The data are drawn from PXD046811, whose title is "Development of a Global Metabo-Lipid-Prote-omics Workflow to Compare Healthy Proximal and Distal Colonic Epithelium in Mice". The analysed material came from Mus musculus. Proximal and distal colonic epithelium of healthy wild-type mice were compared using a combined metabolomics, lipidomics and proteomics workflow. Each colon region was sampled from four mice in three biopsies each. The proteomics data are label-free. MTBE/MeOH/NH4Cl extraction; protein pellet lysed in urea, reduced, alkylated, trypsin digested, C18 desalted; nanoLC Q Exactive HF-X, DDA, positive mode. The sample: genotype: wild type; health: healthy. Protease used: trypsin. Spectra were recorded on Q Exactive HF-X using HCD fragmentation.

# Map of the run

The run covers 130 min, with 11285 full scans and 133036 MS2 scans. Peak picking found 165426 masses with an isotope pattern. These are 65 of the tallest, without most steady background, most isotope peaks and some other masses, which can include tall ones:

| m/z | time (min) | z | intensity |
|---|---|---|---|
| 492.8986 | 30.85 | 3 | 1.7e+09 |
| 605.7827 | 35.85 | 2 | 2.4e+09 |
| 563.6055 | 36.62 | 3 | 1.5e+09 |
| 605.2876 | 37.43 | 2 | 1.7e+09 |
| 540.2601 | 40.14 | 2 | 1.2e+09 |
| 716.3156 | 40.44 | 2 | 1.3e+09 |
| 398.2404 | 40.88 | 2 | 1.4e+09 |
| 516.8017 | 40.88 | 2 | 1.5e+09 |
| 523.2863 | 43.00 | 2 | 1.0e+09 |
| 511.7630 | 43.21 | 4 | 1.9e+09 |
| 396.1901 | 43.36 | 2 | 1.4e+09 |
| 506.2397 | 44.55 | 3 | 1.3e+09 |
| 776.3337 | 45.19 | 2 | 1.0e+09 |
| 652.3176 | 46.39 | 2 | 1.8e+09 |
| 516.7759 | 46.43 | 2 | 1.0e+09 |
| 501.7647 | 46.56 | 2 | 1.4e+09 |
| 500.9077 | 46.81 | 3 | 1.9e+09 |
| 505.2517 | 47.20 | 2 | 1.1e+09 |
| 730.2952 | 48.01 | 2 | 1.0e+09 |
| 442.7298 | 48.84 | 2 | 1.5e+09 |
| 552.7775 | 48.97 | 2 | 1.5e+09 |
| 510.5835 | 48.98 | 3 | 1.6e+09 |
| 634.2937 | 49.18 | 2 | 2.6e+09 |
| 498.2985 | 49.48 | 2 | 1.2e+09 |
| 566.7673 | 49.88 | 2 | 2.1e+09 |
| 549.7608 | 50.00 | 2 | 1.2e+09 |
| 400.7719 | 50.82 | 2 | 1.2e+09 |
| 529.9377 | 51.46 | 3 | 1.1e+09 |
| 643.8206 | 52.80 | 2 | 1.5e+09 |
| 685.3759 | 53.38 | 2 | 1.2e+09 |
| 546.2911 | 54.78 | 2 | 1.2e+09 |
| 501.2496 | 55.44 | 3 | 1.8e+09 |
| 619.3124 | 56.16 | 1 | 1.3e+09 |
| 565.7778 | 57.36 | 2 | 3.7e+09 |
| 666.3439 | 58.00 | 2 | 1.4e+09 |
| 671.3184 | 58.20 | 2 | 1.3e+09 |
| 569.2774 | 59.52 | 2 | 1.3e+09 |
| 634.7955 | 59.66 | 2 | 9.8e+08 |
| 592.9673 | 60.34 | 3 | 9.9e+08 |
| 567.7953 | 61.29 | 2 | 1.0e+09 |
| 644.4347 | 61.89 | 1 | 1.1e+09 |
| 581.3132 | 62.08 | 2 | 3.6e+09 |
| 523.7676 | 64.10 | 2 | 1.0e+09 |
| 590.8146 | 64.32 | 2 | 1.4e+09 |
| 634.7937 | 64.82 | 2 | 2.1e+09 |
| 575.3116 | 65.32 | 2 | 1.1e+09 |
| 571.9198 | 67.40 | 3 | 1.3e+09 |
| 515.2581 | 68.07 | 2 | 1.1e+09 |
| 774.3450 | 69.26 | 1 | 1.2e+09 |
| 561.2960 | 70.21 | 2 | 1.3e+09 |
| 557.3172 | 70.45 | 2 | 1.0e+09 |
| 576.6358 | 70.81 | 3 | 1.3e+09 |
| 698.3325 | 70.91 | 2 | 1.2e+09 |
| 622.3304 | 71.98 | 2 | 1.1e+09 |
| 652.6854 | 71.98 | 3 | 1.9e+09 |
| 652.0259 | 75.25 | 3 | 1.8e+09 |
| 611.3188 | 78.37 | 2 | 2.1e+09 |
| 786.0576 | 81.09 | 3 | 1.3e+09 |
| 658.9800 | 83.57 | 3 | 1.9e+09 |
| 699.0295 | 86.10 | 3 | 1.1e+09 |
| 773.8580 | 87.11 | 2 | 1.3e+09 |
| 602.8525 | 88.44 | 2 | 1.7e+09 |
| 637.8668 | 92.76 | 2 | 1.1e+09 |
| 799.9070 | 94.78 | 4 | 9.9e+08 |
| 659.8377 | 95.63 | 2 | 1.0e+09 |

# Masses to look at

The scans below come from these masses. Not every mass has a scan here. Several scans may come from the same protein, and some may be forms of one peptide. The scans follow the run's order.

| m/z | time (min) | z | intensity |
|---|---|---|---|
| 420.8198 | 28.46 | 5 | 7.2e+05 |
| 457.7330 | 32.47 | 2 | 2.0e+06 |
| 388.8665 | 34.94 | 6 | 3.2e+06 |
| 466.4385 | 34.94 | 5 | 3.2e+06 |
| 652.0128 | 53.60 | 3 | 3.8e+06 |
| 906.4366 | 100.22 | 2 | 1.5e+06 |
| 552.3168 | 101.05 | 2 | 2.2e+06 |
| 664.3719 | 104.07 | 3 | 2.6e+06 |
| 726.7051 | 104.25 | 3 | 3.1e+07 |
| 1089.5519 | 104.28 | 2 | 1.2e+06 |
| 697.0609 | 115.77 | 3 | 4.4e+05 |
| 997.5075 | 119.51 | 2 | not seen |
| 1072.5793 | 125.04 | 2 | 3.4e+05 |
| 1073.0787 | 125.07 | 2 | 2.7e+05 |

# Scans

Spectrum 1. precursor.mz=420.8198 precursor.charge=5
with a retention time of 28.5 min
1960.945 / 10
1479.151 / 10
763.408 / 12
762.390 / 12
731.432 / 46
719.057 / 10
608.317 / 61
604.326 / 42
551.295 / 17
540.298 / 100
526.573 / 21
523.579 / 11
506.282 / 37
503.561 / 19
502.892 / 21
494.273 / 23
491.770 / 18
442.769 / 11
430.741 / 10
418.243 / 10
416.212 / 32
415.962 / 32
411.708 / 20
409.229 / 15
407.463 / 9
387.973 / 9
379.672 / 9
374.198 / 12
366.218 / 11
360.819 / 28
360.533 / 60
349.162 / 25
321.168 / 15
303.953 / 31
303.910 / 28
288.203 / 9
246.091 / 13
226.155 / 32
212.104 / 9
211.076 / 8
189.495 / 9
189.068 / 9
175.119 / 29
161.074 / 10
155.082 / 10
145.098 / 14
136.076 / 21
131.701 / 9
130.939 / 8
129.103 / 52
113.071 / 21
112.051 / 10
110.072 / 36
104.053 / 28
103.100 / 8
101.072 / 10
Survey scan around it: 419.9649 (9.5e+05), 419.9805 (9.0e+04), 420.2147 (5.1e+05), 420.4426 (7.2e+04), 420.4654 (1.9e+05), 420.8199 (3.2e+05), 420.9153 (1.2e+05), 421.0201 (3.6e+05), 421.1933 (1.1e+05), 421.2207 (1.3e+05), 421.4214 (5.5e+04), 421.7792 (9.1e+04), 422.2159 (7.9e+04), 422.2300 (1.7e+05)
First choice: GGPKPGGGPGMGAPGGHPKPPHR
Probability: 0.99
Labelled peaks: 104.053 [Imm-M]; 110.072 [Imm-H]; 155.082 [internal GP]; 161.074 [internal GM-CO]; 175.119 [y1]; 189.068 [internal GM]; 212.104 [b3]; 226.155 [internal PK]; 246.091 [internal GMG]; 349.162 [internal PGGH]; 360.533 [y10^3]; 366.218 [y6^2]; 409.229 [y3]; 491.770 [y9^2]; 494.273 [b6]; 506.282 [y4]; 540.298 [y10^2]; 551.295 [b7]; 604.326 [y12^2]; 608.317 [b8]; 731.432 [y6]; 762.390 [b10]

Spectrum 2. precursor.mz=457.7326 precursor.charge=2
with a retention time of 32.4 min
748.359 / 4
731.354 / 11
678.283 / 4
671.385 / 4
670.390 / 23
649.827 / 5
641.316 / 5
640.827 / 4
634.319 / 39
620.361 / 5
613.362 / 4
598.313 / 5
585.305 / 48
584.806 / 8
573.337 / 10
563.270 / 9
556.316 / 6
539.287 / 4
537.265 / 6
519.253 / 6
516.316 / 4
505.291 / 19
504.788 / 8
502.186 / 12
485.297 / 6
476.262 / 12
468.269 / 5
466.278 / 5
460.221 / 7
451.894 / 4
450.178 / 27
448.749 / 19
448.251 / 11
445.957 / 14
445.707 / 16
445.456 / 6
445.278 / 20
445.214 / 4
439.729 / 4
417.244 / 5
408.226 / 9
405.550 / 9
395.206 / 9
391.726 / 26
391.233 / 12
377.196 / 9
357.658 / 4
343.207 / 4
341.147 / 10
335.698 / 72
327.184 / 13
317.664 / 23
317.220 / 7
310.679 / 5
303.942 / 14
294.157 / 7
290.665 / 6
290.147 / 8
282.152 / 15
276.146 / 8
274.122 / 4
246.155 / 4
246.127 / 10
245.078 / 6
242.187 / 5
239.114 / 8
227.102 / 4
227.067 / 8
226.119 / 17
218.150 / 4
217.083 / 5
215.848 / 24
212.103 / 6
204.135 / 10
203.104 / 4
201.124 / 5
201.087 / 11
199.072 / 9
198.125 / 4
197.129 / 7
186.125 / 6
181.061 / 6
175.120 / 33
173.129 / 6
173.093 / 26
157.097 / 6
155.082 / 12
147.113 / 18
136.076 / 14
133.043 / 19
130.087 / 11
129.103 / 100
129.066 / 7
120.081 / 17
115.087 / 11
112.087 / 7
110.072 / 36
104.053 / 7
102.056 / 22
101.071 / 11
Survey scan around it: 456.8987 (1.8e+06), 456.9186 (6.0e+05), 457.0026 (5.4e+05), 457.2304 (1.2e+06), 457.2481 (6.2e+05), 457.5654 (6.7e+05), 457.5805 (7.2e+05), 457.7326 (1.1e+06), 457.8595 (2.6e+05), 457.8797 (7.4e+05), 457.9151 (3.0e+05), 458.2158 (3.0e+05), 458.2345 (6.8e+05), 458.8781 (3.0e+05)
First choice: EDPQGALGK
Probability: 0.99
Labelled peaks: 101.071 [Imm-Q]; 102.056 [a1]; 129.103 [y1-H2O]; 130.087 [y1-NH3]; 147.113 [y1]; 186.125 [y2-H2O]; 204.135 [y2]; 217.083 [a2]; 227.067 [b2-H2O]; 245.078 [b2]; 317.220 [y3]; 327.184 [y7-NH3^2]; 335.698 [y7^2]; 445.278 [y5]; 556.316 [y6-NH3]; 573.337 [y6]; 670.390 [y7]
Probably co-isolated: GVHTVKNPENFK (3+), giving 157.097 [b2]; 294.157 [b3]; 395.206 [b4]; 408.226 [y3]; 537.265 [y4]; 634.319 [y5]

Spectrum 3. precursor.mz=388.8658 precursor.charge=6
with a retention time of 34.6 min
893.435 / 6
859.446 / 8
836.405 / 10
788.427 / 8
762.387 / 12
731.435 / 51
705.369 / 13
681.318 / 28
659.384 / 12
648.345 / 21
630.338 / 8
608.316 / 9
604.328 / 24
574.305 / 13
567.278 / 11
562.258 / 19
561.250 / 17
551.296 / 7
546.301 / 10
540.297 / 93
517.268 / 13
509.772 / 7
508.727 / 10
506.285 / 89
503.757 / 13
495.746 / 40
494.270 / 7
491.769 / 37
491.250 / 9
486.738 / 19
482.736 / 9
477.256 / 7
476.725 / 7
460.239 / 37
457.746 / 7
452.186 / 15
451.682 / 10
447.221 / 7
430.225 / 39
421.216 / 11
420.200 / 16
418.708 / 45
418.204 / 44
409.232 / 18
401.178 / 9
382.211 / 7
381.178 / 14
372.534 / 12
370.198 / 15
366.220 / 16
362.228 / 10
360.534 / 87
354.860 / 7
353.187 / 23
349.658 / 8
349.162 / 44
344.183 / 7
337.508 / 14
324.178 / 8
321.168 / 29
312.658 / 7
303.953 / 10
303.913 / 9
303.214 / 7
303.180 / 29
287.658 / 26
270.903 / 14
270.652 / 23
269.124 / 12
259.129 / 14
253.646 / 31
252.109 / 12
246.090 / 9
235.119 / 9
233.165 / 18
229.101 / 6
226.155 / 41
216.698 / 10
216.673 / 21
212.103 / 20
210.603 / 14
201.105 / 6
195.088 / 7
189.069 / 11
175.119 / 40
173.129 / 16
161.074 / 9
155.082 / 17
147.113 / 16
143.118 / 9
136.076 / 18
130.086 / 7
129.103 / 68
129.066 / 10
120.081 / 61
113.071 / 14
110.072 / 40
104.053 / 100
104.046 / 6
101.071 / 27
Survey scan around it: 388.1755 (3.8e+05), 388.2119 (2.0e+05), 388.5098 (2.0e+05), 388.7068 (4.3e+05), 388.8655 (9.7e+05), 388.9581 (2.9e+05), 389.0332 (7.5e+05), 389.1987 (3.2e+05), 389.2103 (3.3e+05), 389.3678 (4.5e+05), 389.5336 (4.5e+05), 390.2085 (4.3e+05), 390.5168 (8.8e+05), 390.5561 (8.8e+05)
Relative to scan 1, this peptide measures about 228.09 Da heavier. Recurring here: that scan's y3, y4, y6, y6^2, y9^2, y10^2, y10^3 and y12^2. Moved by the same mass: scan 1's b8 to 836.405 (b10 here).
First choice: MPGGPKPGGGPGMGAPGGHPKPPHR
Probability: 0.99
Labelled peaks: 104.053 [Imm-M]; 110.072 [Imm-H]; 175.119 [y1]; 201.105 [a2]; 212.103 [internal PGG]; 229.101 [b2]; 246.090 [internal GMG]; 252.109 [internal GGH]; 253.646 [y4^2]; 269.124 [internal PGGG]; 349.162 [internal PGGH]; 360.534 [y10^3]; 366.220 [y6^2]; 409.232 [y3]; 418.708 [b10^2]; 486.738 [b12-H2O^2]; 491.769 [y9^2]; 494.270 [internal PKPGGG]; 495.746 [b12^2]; 506.285 [y4]; 517.268 [y16^3]; 540.297 [y10^2]; 604.328 [y12^2]; 731.435 [y6]; 836.405 [b10]

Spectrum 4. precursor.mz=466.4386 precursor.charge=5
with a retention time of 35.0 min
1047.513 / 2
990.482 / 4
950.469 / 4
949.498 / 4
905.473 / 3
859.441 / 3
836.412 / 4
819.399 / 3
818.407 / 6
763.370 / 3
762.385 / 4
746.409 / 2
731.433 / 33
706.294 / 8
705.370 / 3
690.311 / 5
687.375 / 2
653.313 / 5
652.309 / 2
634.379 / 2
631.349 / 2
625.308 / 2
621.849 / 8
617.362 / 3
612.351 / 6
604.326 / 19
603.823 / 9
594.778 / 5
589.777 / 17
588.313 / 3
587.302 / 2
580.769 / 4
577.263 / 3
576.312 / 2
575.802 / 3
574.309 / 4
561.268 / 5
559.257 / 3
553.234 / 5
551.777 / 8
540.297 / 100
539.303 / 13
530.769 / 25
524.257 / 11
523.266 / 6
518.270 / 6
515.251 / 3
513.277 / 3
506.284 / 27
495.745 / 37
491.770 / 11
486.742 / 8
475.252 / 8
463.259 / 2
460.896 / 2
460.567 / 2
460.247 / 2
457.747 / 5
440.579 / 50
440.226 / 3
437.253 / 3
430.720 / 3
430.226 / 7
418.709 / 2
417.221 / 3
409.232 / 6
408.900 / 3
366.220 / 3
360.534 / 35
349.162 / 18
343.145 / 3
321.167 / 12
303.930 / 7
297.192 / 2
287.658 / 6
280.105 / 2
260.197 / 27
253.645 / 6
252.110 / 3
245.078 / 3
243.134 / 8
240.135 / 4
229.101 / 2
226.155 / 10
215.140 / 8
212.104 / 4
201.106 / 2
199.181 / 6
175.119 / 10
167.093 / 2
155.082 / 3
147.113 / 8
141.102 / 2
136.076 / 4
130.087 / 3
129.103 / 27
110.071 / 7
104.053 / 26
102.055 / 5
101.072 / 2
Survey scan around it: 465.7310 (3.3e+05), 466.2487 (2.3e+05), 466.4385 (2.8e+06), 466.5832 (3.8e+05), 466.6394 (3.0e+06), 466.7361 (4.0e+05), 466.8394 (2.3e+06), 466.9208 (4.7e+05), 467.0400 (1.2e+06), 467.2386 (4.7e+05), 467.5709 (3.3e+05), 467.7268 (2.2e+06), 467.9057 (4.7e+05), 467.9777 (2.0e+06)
The same neutral mass as scan 3, in a different charge state and at about the same time. Shared peaks include scan 3's y4, y4^2, y6, y6^2, y9^2, y10^2, y10^3 and y12^2.
First choice: MPGGPKPGGGPGMGAPGGHPKPPHR
Probability: 0.99
Labelled peaks: 104.053 [Imm-M]; 110.071 [Imm-H]; 155.082 [internal PG]; 175.119 [y1]; 201.106 [a2]; 212.104 [internal PGG]; 226.155 [internal PK]; 229.101 [b2]; 252.110 [internal GGH]; 253.645 [y4^2]; 343.145 [b4]; 349.162 [internal PGGH]; 360.534 [y10^3]; 366.220 [y6^2]; 409.232 [y3]; 418.709 [b10^2]; 437.253 [internal PGGPK]; 463.259 [y8^2]; 486.742 [b12-H2O^2]; 491.770 [y9^2]; 495.745 [b12^2]; 506.284 [y4]; 540.297 [y10^2]; 561.268 [b13^2]; 574.309 [internal PGGHPK]; 580.769 [b14-H2O^2]; 589.777 [b14^2]; 604.326 [y12^2]; 634.379 [y5]; 731.433 [y6]; 818.407 [b10-H2O]; 836.412 [b10]; 990.482 [b12]

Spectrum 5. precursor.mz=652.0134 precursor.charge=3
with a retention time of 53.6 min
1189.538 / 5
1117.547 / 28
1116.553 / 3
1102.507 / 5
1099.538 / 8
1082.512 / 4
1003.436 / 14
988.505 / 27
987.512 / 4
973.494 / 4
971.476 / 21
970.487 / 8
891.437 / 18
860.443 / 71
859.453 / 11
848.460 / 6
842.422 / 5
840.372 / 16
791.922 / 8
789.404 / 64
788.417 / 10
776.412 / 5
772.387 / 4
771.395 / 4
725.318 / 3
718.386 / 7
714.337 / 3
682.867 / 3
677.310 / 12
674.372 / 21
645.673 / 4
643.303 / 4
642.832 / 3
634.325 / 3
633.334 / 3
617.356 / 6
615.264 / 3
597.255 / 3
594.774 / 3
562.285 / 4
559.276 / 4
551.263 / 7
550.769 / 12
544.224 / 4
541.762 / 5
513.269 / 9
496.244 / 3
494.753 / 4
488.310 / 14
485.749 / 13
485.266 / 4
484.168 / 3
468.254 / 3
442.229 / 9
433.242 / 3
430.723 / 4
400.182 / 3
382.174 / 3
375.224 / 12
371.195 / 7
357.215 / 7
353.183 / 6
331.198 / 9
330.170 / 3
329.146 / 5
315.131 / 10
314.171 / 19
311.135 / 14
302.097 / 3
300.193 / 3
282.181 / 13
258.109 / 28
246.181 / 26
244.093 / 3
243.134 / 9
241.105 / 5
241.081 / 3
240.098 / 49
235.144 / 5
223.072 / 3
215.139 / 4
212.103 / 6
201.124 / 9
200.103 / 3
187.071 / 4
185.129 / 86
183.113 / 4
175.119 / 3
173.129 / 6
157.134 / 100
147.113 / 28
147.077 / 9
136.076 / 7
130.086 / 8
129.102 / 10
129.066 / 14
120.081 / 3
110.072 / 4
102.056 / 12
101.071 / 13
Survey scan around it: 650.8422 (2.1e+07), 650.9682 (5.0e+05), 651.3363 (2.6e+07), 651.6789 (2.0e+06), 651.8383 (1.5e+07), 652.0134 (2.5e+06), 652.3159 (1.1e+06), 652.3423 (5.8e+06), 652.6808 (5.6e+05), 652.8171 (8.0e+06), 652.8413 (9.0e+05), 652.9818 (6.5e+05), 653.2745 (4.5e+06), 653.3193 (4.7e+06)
First choice: EQLFAVNHDKLTSVSHK selected as M+1
Probability: 0.90
Labelled peaks: 101.071 [Imm-Q]; 102.056 [a1]; 110.072 [Imm-H]; 120.081 [Imm-F]; 129.102 [y1-H2O]; 130.086 [y1-NH3]; 147.113 [y1]; 240.098 [b2-H2O]; 241.081 [b2-NH3]; 258.109 [b2]; 353.183 [b3-H2O]; 371.195 [b3]; 633.334 [y11^2]; 645.673 [precursor-H2O^3]; 682.867 [y12^2]; 718.386 [y13^2]; 791.922 [b14^2]; 848.460 [y15^2]

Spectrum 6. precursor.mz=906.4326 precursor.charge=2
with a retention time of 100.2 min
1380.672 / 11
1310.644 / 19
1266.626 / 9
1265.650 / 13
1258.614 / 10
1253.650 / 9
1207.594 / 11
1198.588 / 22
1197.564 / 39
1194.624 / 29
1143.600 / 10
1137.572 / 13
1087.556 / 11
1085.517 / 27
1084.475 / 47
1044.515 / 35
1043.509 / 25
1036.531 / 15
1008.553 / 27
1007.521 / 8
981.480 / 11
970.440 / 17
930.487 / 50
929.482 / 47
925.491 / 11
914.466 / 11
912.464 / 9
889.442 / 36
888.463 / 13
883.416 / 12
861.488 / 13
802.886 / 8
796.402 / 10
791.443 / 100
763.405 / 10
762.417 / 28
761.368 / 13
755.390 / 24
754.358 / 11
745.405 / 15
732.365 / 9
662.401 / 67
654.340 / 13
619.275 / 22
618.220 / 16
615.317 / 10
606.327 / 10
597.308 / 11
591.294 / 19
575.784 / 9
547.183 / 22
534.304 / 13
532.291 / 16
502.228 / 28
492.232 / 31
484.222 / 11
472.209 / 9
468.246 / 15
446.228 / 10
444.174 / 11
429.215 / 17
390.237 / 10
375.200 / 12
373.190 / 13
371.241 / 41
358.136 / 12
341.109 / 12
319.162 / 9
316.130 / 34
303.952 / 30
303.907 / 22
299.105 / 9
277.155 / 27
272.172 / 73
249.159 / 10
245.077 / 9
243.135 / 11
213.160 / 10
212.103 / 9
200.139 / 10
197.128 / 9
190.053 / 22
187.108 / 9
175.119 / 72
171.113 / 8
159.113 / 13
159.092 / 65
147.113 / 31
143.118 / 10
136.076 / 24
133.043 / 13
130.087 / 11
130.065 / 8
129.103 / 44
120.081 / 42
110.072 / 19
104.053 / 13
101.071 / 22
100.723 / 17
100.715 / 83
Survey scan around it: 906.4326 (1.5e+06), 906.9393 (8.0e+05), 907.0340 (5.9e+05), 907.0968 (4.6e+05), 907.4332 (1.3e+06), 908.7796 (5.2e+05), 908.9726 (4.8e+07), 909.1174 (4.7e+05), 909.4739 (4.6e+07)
First choice: SVWELLNSEYVSEEK
Probability: 0.90
Labelled peaks: 129.103 [y1-H2O]; 130.087 [y1-NH3]; 136.076 [Imm-Y]; 147.113 [y1]; 159.092 [Imm-W]; 159.113 [a2]; 187.108 [b2]; 373.190 [b3]; 429.215 [internal WEL]; 484.222 [b4-H2O]; 492.232 [y4]; 502.228 [b4]; 591.294 [y5]; 597.308 [b5-H2O]; 615.317 [b5]; 754.358 [y6]; 883.416 [y7]; 912.464 [b8-NH3]; 929.482 [b8]; 930.487 [b8 13C]; 970.440 [y8]; 1084.475 [y9]; 1197.564 [y10]; 1310.644 [y11]

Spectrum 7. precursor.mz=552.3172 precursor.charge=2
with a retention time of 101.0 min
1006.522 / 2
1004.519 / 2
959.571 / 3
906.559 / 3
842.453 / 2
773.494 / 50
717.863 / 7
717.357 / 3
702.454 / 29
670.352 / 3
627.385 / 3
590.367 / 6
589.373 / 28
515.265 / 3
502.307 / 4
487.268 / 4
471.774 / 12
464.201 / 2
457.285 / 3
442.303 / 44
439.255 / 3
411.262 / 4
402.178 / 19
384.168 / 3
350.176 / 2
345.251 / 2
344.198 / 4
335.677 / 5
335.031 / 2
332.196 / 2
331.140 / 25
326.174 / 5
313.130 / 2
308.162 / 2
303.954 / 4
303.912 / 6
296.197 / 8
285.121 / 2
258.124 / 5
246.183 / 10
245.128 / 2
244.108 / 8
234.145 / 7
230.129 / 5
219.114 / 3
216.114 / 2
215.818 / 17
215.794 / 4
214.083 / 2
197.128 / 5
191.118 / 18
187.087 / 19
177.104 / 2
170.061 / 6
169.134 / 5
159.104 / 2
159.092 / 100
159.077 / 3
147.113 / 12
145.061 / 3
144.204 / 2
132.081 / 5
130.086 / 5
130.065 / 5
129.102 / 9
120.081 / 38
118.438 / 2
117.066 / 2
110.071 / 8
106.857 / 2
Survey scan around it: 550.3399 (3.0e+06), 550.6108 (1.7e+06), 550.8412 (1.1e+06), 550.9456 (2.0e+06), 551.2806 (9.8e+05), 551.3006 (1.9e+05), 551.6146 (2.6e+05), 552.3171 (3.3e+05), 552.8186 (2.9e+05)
First choice: SGWALFPVVK
Probability: 0.99
Labelled peaks: 117.066 [a2]; 120.081 [Imm-F]; 129.102 [y1-H2O]; 130.086 [y1-NH3]; 145.061 [b2]; 147.113 [y1]; 159.092 [Imm-W]; 169.134 [internal PV-CO]; 197.128 [internal PV]; 216.114 [internal GW-CO]; 230.129 [internal WA-CO]; 244.108 [internal GW]; 245.128 [internal FP]; 246.183 [y2]; 258.124 [internal WA]; 296.197 [internal PVV]; 313.130 [b3-H2O]; 331.140 [b3]; 332.196 [internal ALF]; 344.198 [internal FPV]; 345.251 [y3]; 384.168 [b4-H2O]; 402.178 [b4]; 442.303 [y4]; 457.285 [internal LFPV]; 471.774 [y8-NH3^2]; 487.268 [a5]; 515.265 [b5]; 589.373 [y5]; 702.454 [y6]; 773.494 [y7]; 959.571 [y8]

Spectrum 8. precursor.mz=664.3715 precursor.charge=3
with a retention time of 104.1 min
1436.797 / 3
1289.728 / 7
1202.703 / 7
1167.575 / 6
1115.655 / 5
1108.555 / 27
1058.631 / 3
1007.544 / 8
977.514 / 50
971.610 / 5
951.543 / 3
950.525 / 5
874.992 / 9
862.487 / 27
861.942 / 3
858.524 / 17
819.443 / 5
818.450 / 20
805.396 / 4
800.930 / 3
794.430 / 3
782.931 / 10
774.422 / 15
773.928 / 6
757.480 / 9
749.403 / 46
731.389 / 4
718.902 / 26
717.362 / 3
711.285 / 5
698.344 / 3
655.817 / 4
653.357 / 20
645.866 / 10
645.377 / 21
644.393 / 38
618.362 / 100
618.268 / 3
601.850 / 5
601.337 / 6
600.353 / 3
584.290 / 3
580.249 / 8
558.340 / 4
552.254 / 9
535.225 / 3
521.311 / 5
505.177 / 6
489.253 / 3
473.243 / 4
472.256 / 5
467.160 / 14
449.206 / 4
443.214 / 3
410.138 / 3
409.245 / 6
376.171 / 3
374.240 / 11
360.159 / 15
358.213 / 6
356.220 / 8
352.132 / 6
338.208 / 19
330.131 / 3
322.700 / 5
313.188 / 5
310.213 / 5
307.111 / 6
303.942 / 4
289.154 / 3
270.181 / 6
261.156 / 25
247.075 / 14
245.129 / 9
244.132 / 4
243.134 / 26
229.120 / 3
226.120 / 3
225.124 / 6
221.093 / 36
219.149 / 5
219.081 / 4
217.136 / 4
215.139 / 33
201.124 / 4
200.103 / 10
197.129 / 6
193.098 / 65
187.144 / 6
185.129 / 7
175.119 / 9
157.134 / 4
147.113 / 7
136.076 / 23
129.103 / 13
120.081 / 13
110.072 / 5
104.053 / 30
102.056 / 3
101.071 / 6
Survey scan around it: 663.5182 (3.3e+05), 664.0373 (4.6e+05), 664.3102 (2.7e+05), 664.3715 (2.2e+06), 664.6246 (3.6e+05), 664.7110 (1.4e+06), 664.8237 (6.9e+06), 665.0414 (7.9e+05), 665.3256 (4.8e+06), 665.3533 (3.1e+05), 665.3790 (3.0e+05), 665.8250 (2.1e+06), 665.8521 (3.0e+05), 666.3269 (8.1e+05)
First choice: ELLAQFSSGSLTLPMLKR
Probability: 0.99
Labelled peaks: 101.071 [Imm-Q]; 102.056 [a1]; 104.053 [Imm-M]; 120.081 [Imm-F]; 175.119 [y1]; 215.139 [a2]; 225.124 [b2-H2O]; 243.134 [b2]; 313.188 [internal LAQ]; 322.700 [y5^2]; 338.208 [b3-H2O]; 356.220 [b3]; 409.245 [b4-H2O]; 521.311 [y9-NH3^2]; 558.340 [y10^2]; 601.850 [y11^2]; 644.393 [y5]; 718.902 [y13^2]; 757.480 [y6]; 773.928 [y14-H2O^2]; 774.422 [y14-NH3^2]; 782.931 [y14^2]; 818.450 [y15^2]; 858.524 [y7]; 874.992 [y16^2]; 971.610 [y8]; 1115.655 [y10]; 1202.703 [y11]; 1289.728 [y12]; 1436.797 [y13]
Probably co-isolated: GYMDLMPFINK (2+), giving 147.113 [y1]; 221.093 [b2]; 261.156 [y2]; 352.132 [b3]; 374.240 [y3]; 467.160 [b4]; 580.249 [b5]; 618.362 [y5]; 711.285 [b6]; 749.403 [y6]; 862.487 [y7]; 977.514 [y8]; 1108.555 [y9]

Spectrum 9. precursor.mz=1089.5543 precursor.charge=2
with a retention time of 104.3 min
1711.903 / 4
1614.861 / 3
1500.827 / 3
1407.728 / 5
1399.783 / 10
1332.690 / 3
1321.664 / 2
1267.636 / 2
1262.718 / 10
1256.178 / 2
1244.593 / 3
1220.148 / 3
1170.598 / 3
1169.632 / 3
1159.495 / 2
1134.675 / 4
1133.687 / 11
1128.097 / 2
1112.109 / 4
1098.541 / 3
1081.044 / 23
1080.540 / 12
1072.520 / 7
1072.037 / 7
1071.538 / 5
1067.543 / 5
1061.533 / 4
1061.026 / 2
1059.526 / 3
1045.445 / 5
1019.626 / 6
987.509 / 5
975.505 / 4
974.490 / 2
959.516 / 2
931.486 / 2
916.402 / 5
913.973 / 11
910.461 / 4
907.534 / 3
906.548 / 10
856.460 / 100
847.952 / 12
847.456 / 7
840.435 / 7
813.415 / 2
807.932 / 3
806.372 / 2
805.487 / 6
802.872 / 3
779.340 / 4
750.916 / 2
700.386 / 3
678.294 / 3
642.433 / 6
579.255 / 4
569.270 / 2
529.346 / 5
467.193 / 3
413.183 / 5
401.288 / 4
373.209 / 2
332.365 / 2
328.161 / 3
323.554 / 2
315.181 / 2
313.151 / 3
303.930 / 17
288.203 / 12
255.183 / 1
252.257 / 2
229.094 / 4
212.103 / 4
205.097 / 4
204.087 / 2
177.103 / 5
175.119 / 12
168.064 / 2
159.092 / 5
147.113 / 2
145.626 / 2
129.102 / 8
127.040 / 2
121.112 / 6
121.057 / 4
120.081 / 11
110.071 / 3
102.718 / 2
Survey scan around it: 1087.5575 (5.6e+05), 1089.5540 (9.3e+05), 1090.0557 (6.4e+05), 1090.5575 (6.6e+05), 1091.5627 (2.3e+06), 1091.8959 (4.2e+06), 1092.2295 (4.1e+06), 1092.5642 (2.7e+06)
First choice: GFFDPNTHENLTYLQLLR
Probability: 0.99
Labelled peaks: 110.071 [Imm-H]; 120.081 [Imm-F]; 175.119 [y1]; 177.103 [a2]; 205.097 [b2]; 212.103 [internal PN]; 288.203 [y2]; 313.151 [internal PNT]; 401.288 [y3]; 467.193 [b4]; 529.346 [y4]; 579.255 [internal PNTHE]; 642.433 [y5]; 678.294 [b6]; 700.386 [y11^2]; 750.916 [y12^2]; 779.340 [b7]; 805.487 [y6]; 807.932 [y13^2]; 847.456 [y14-H2O^2]; 847.952 [y14-NH3^2]; 856.460 [y14^2]; 906.548 [y7]; 913.973 [y15^2]; 916.402 [b8]; 987.509 [y16^2]; 1019.626 [y8]; 1045.445 [b9]; 1061.026 [y17^2]; 1061.533 [y17^2 13C]; 1080.540 [precursor-H2O^2]; 1081.044 [precursor-NH3^2]; 1133.687 [y9]; 1159.495 [b10]; 1262.718 [y10]; 1399.783 [y11]; 1500.827 [y12]; 1614.861 [y13]; 1711.903 [y14]

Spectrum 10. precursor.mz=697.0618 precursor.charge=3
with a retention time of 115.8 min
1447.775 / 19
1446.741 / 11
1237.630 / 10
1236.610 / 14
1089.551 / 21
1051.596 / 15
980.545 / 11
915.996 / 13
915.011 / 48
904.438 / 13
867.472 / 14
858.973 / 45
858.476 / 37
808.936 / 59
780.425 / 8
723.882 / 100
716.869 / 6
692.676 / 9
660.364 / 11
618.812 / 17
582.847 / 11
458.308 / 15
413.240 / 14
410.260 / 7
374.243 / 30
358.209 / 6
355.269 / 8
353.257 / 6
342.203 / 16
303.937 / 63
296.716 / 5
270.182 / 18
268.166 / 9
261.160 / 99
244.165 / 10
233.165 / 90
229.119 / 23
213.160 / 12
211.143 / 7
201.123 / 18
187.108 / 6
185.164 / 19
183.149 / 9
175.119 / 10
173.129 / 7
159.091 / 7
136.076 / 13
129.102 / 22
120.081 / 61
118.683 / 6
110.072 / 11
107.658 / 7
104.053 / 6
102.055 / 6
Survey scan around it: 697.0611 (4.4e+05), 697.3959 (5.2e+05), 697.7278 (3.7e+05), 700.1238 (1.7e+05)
First choice: LFLVGLPLFGKEDSDALVR
Probability: 0.99
Labelled peaks: 102.055 [Imm-E]; 120.081 [Imm-F]; 175.119 [y1]; 183.149 [internal LP-CO]; 185.164 [internal LV-CO]; 211.143 [internal LP]; 213.160 [internal LV]; 233.165 [a2]; 261.160 [b2]; 268.166 [internal GLP]; 270.182 [internal LVG]; 374.243 [b3]; 458.308 [y4]; 618.812 [y11^2]; 660.364 [y6]; 723.882 [y13^2]; 780.425 [y14^2]; 808.936 [y15^2]; 858.476 [y16^2]; 858.973 [y16^2 13C]; 904.438 [y8]; 915.011 [y17^2]; 1089.551 [y10]; 1236.610 [y11]; 1446.741 [y13]

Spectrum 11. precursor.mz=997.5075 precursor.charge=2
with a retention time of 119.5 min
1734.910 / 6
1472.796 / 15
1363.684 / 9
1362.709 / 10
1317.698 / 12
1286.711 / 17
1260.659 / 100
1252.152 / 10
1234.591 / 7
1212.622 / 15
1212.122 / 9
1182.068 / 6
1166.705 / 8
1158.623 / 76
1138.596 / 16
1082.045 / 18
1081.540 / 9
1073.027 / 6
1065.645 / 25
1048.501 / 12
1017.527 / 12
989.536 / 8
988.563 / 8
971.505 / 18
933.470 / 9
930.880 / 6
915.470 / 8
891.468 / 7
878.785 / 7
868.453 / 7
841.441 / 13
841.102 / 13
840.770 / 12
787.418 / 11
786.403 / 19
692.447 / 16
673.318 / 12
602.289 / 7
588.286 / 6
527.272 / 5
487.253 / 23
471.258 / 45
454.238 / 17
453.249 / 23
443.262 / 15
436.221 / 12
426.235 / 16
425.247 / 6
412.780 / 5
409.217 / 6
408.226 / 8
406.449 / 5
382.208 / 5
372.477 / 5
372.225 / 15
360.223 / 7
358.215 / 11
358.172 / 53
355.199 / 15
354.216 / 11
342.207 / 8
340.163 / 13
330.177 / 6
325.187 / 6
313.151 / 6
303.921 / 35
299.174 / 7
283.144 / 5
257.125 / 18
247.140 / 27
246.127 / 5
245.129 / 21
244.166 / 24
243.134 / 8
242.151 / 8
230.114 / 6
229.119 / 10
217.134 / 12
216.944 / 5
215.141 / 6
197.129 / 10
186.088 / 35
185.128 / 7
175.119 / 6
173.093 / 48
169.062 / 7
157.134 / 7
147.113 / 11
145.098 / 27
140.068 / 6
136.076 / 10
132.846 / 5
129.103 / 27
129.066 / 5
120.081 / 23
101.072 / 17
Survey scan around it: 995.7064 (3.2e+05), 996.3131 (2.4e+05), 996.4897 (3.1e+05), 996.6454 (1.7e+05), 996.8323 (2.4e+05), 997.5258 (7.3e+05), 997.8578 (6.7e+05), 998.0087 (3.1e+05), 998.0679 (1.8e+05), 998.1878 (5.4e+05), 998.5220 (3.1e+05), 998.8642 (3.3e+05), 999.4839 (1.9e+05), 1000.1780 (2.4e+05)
First choice: unassigned
Seems to contain ions of: TAGQLPFLEGEIFDSVKPGLSAFVDQPK (3+), giving 147.113 [y1]; 173.093 [b2]; 230.114 [b3]; 244.166 [y2]; 358.172 [b4]; 372.225 [y3]; 471.258 [b5]; 487.253 [y4]; 1158.623 [y11]; 1286.711 [y12]; 1734.910 [y16]

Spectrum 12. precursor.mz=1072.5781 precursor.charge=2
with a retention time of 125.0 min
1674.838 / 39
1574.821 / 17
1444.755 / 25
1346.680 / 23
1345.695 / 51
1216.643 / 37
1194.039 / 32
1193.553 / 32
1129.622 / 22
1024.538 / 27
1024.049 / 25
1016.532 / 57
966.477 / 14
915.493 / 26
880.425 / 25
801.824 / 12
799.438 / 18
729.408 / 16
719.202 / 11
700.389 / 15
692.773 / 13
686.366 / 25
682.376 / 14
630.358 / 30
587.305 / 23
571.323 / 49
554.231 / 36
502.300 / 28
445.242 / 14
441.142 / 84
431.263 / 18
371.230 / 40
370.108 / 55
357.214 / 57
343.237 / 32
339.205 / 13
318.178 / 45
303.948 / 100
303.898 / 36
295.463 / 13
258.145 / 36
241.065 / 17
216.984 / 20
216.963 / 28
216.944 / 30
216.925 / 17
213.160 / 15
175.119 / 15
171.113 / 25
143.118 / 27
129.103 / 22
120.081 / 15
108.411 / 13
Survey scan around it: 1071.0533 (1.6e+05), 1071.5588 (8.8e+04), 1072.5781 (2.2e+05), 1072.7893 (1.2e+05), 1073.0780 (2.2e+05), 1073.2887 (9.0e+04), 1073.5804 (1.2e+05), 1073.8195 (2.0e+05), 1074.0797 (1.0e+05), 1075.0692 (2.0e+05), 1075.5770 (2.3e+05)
First choice: ISGLVTEVESLTDAVQALGNK
Probability: 0.99
Labelled peaks: 129.103 [y1-H2O]; 258.145 [b3]; 318.178 [y3]; 343.237 [a4]; 357.214 [internal SGLV]; 371.230 [b4]; 431.263 [y4]; 502.300 [y5]; 630.358 [y6]; 682.376 [b7-H2O]; 700.389 [b7]; 915.493 [y9]; 1016.532 [y10]; 1129.622 [y11]; 1216.643 [y12]; 1345.695 [y13]; 1444.755 [y14]

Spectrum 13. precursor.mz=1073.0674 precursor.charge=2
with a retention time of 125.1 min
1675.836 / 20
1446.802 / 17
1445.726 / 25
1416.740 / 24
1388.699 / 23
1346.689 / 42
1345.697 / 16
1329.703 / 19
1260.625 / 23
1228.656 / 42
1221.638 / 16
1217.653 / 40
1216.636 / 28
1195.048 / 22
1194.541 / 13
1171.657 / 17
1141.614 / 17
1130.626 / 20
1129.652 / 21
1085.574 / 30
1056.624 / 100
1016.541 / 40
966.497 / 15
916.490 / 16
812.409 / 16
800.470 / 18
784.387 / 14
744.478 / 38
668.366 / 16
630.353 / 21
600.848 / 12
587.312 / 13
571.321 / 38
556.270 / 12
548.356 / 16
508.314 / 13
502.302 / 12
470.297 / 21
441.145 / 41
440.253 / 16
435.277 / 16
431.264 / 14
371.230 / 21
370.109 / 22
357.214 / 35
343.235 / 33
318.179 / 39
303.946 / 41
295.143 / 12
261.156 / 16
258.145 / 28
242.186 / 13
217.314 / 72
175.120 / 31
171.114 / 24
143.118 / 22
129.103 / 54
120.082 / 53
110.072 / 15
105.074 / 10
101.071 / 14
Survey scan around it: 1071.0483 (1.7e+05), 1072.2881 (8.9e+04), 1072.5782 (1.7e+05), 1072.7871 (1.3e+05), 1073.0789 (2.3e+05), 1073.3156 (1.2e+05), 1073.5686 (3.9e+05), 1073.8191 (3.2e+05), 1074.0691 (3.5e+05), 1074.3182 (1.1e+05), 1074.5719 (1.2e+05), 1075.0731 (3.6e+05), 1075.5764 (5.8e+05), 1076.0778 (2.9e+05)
First choice: no reliable match

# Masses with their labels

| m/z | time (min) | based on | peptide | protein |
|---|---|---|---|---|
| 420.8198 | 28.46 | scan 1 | GGPKPGGGPGMGAPGGHPKPPHR | Sfpq |
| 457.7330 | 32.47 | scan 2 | EDPQGALGK | Eppk1 |
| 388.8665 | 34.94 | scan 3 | MPGGPKPGGGPGMGAPGGHPKPPHR | Sfpq |
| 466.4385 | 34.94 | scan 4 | MPGGPKPGGGPGMGAPGGHPKPPHR | Sfpq |
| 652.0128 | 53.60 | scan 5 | EQLFAVNHDKLTSVSHK selected as M+1 | Pitrm1 |
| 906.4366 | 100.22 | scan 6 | SVWELLNSEYVSEEK | Eppk1 |
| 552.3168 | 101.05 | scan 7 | SGWALFPVVK | Eppk1 |
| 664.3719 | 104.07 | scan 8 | ELLAQFSSGSLTLPMLKR | Eppk1 |
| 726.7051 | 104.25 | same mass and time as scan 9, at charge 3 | GFFDPNTHENLTYLQLLR | Eppk1 |
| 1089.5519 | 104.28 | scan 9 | GFFDPNTHENLTYLQLLR | Eppk1 |
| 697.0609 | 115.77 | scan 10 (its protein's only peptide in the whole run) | LFLVGLPLFGKEDSDALVR | Kit (rests on one peptide) |
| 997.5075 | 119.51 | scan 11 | no label | - |
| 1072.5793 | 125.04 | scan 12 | ISGLVTEVESLTDAVQALGNK | Ikbip |
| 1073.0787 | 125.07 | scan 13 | no label | - |

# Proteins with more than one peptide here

- Scans 1, 3 and 4: 2 peptides of Splicing factor, proline- and glutamine-rich (Sfpq, Q8VIJ6). These scans cover residues 204-228 of its 699 residues.
- Scans 2, 6, 7, 8 and 9: 5 peptides of Epiplakin (Eppk1, Q8R0W0). These scans cover residues 2086-2095, 2129-2143, 2393-2410, 2552-2569 and 6116-6124 of its 6548 residues.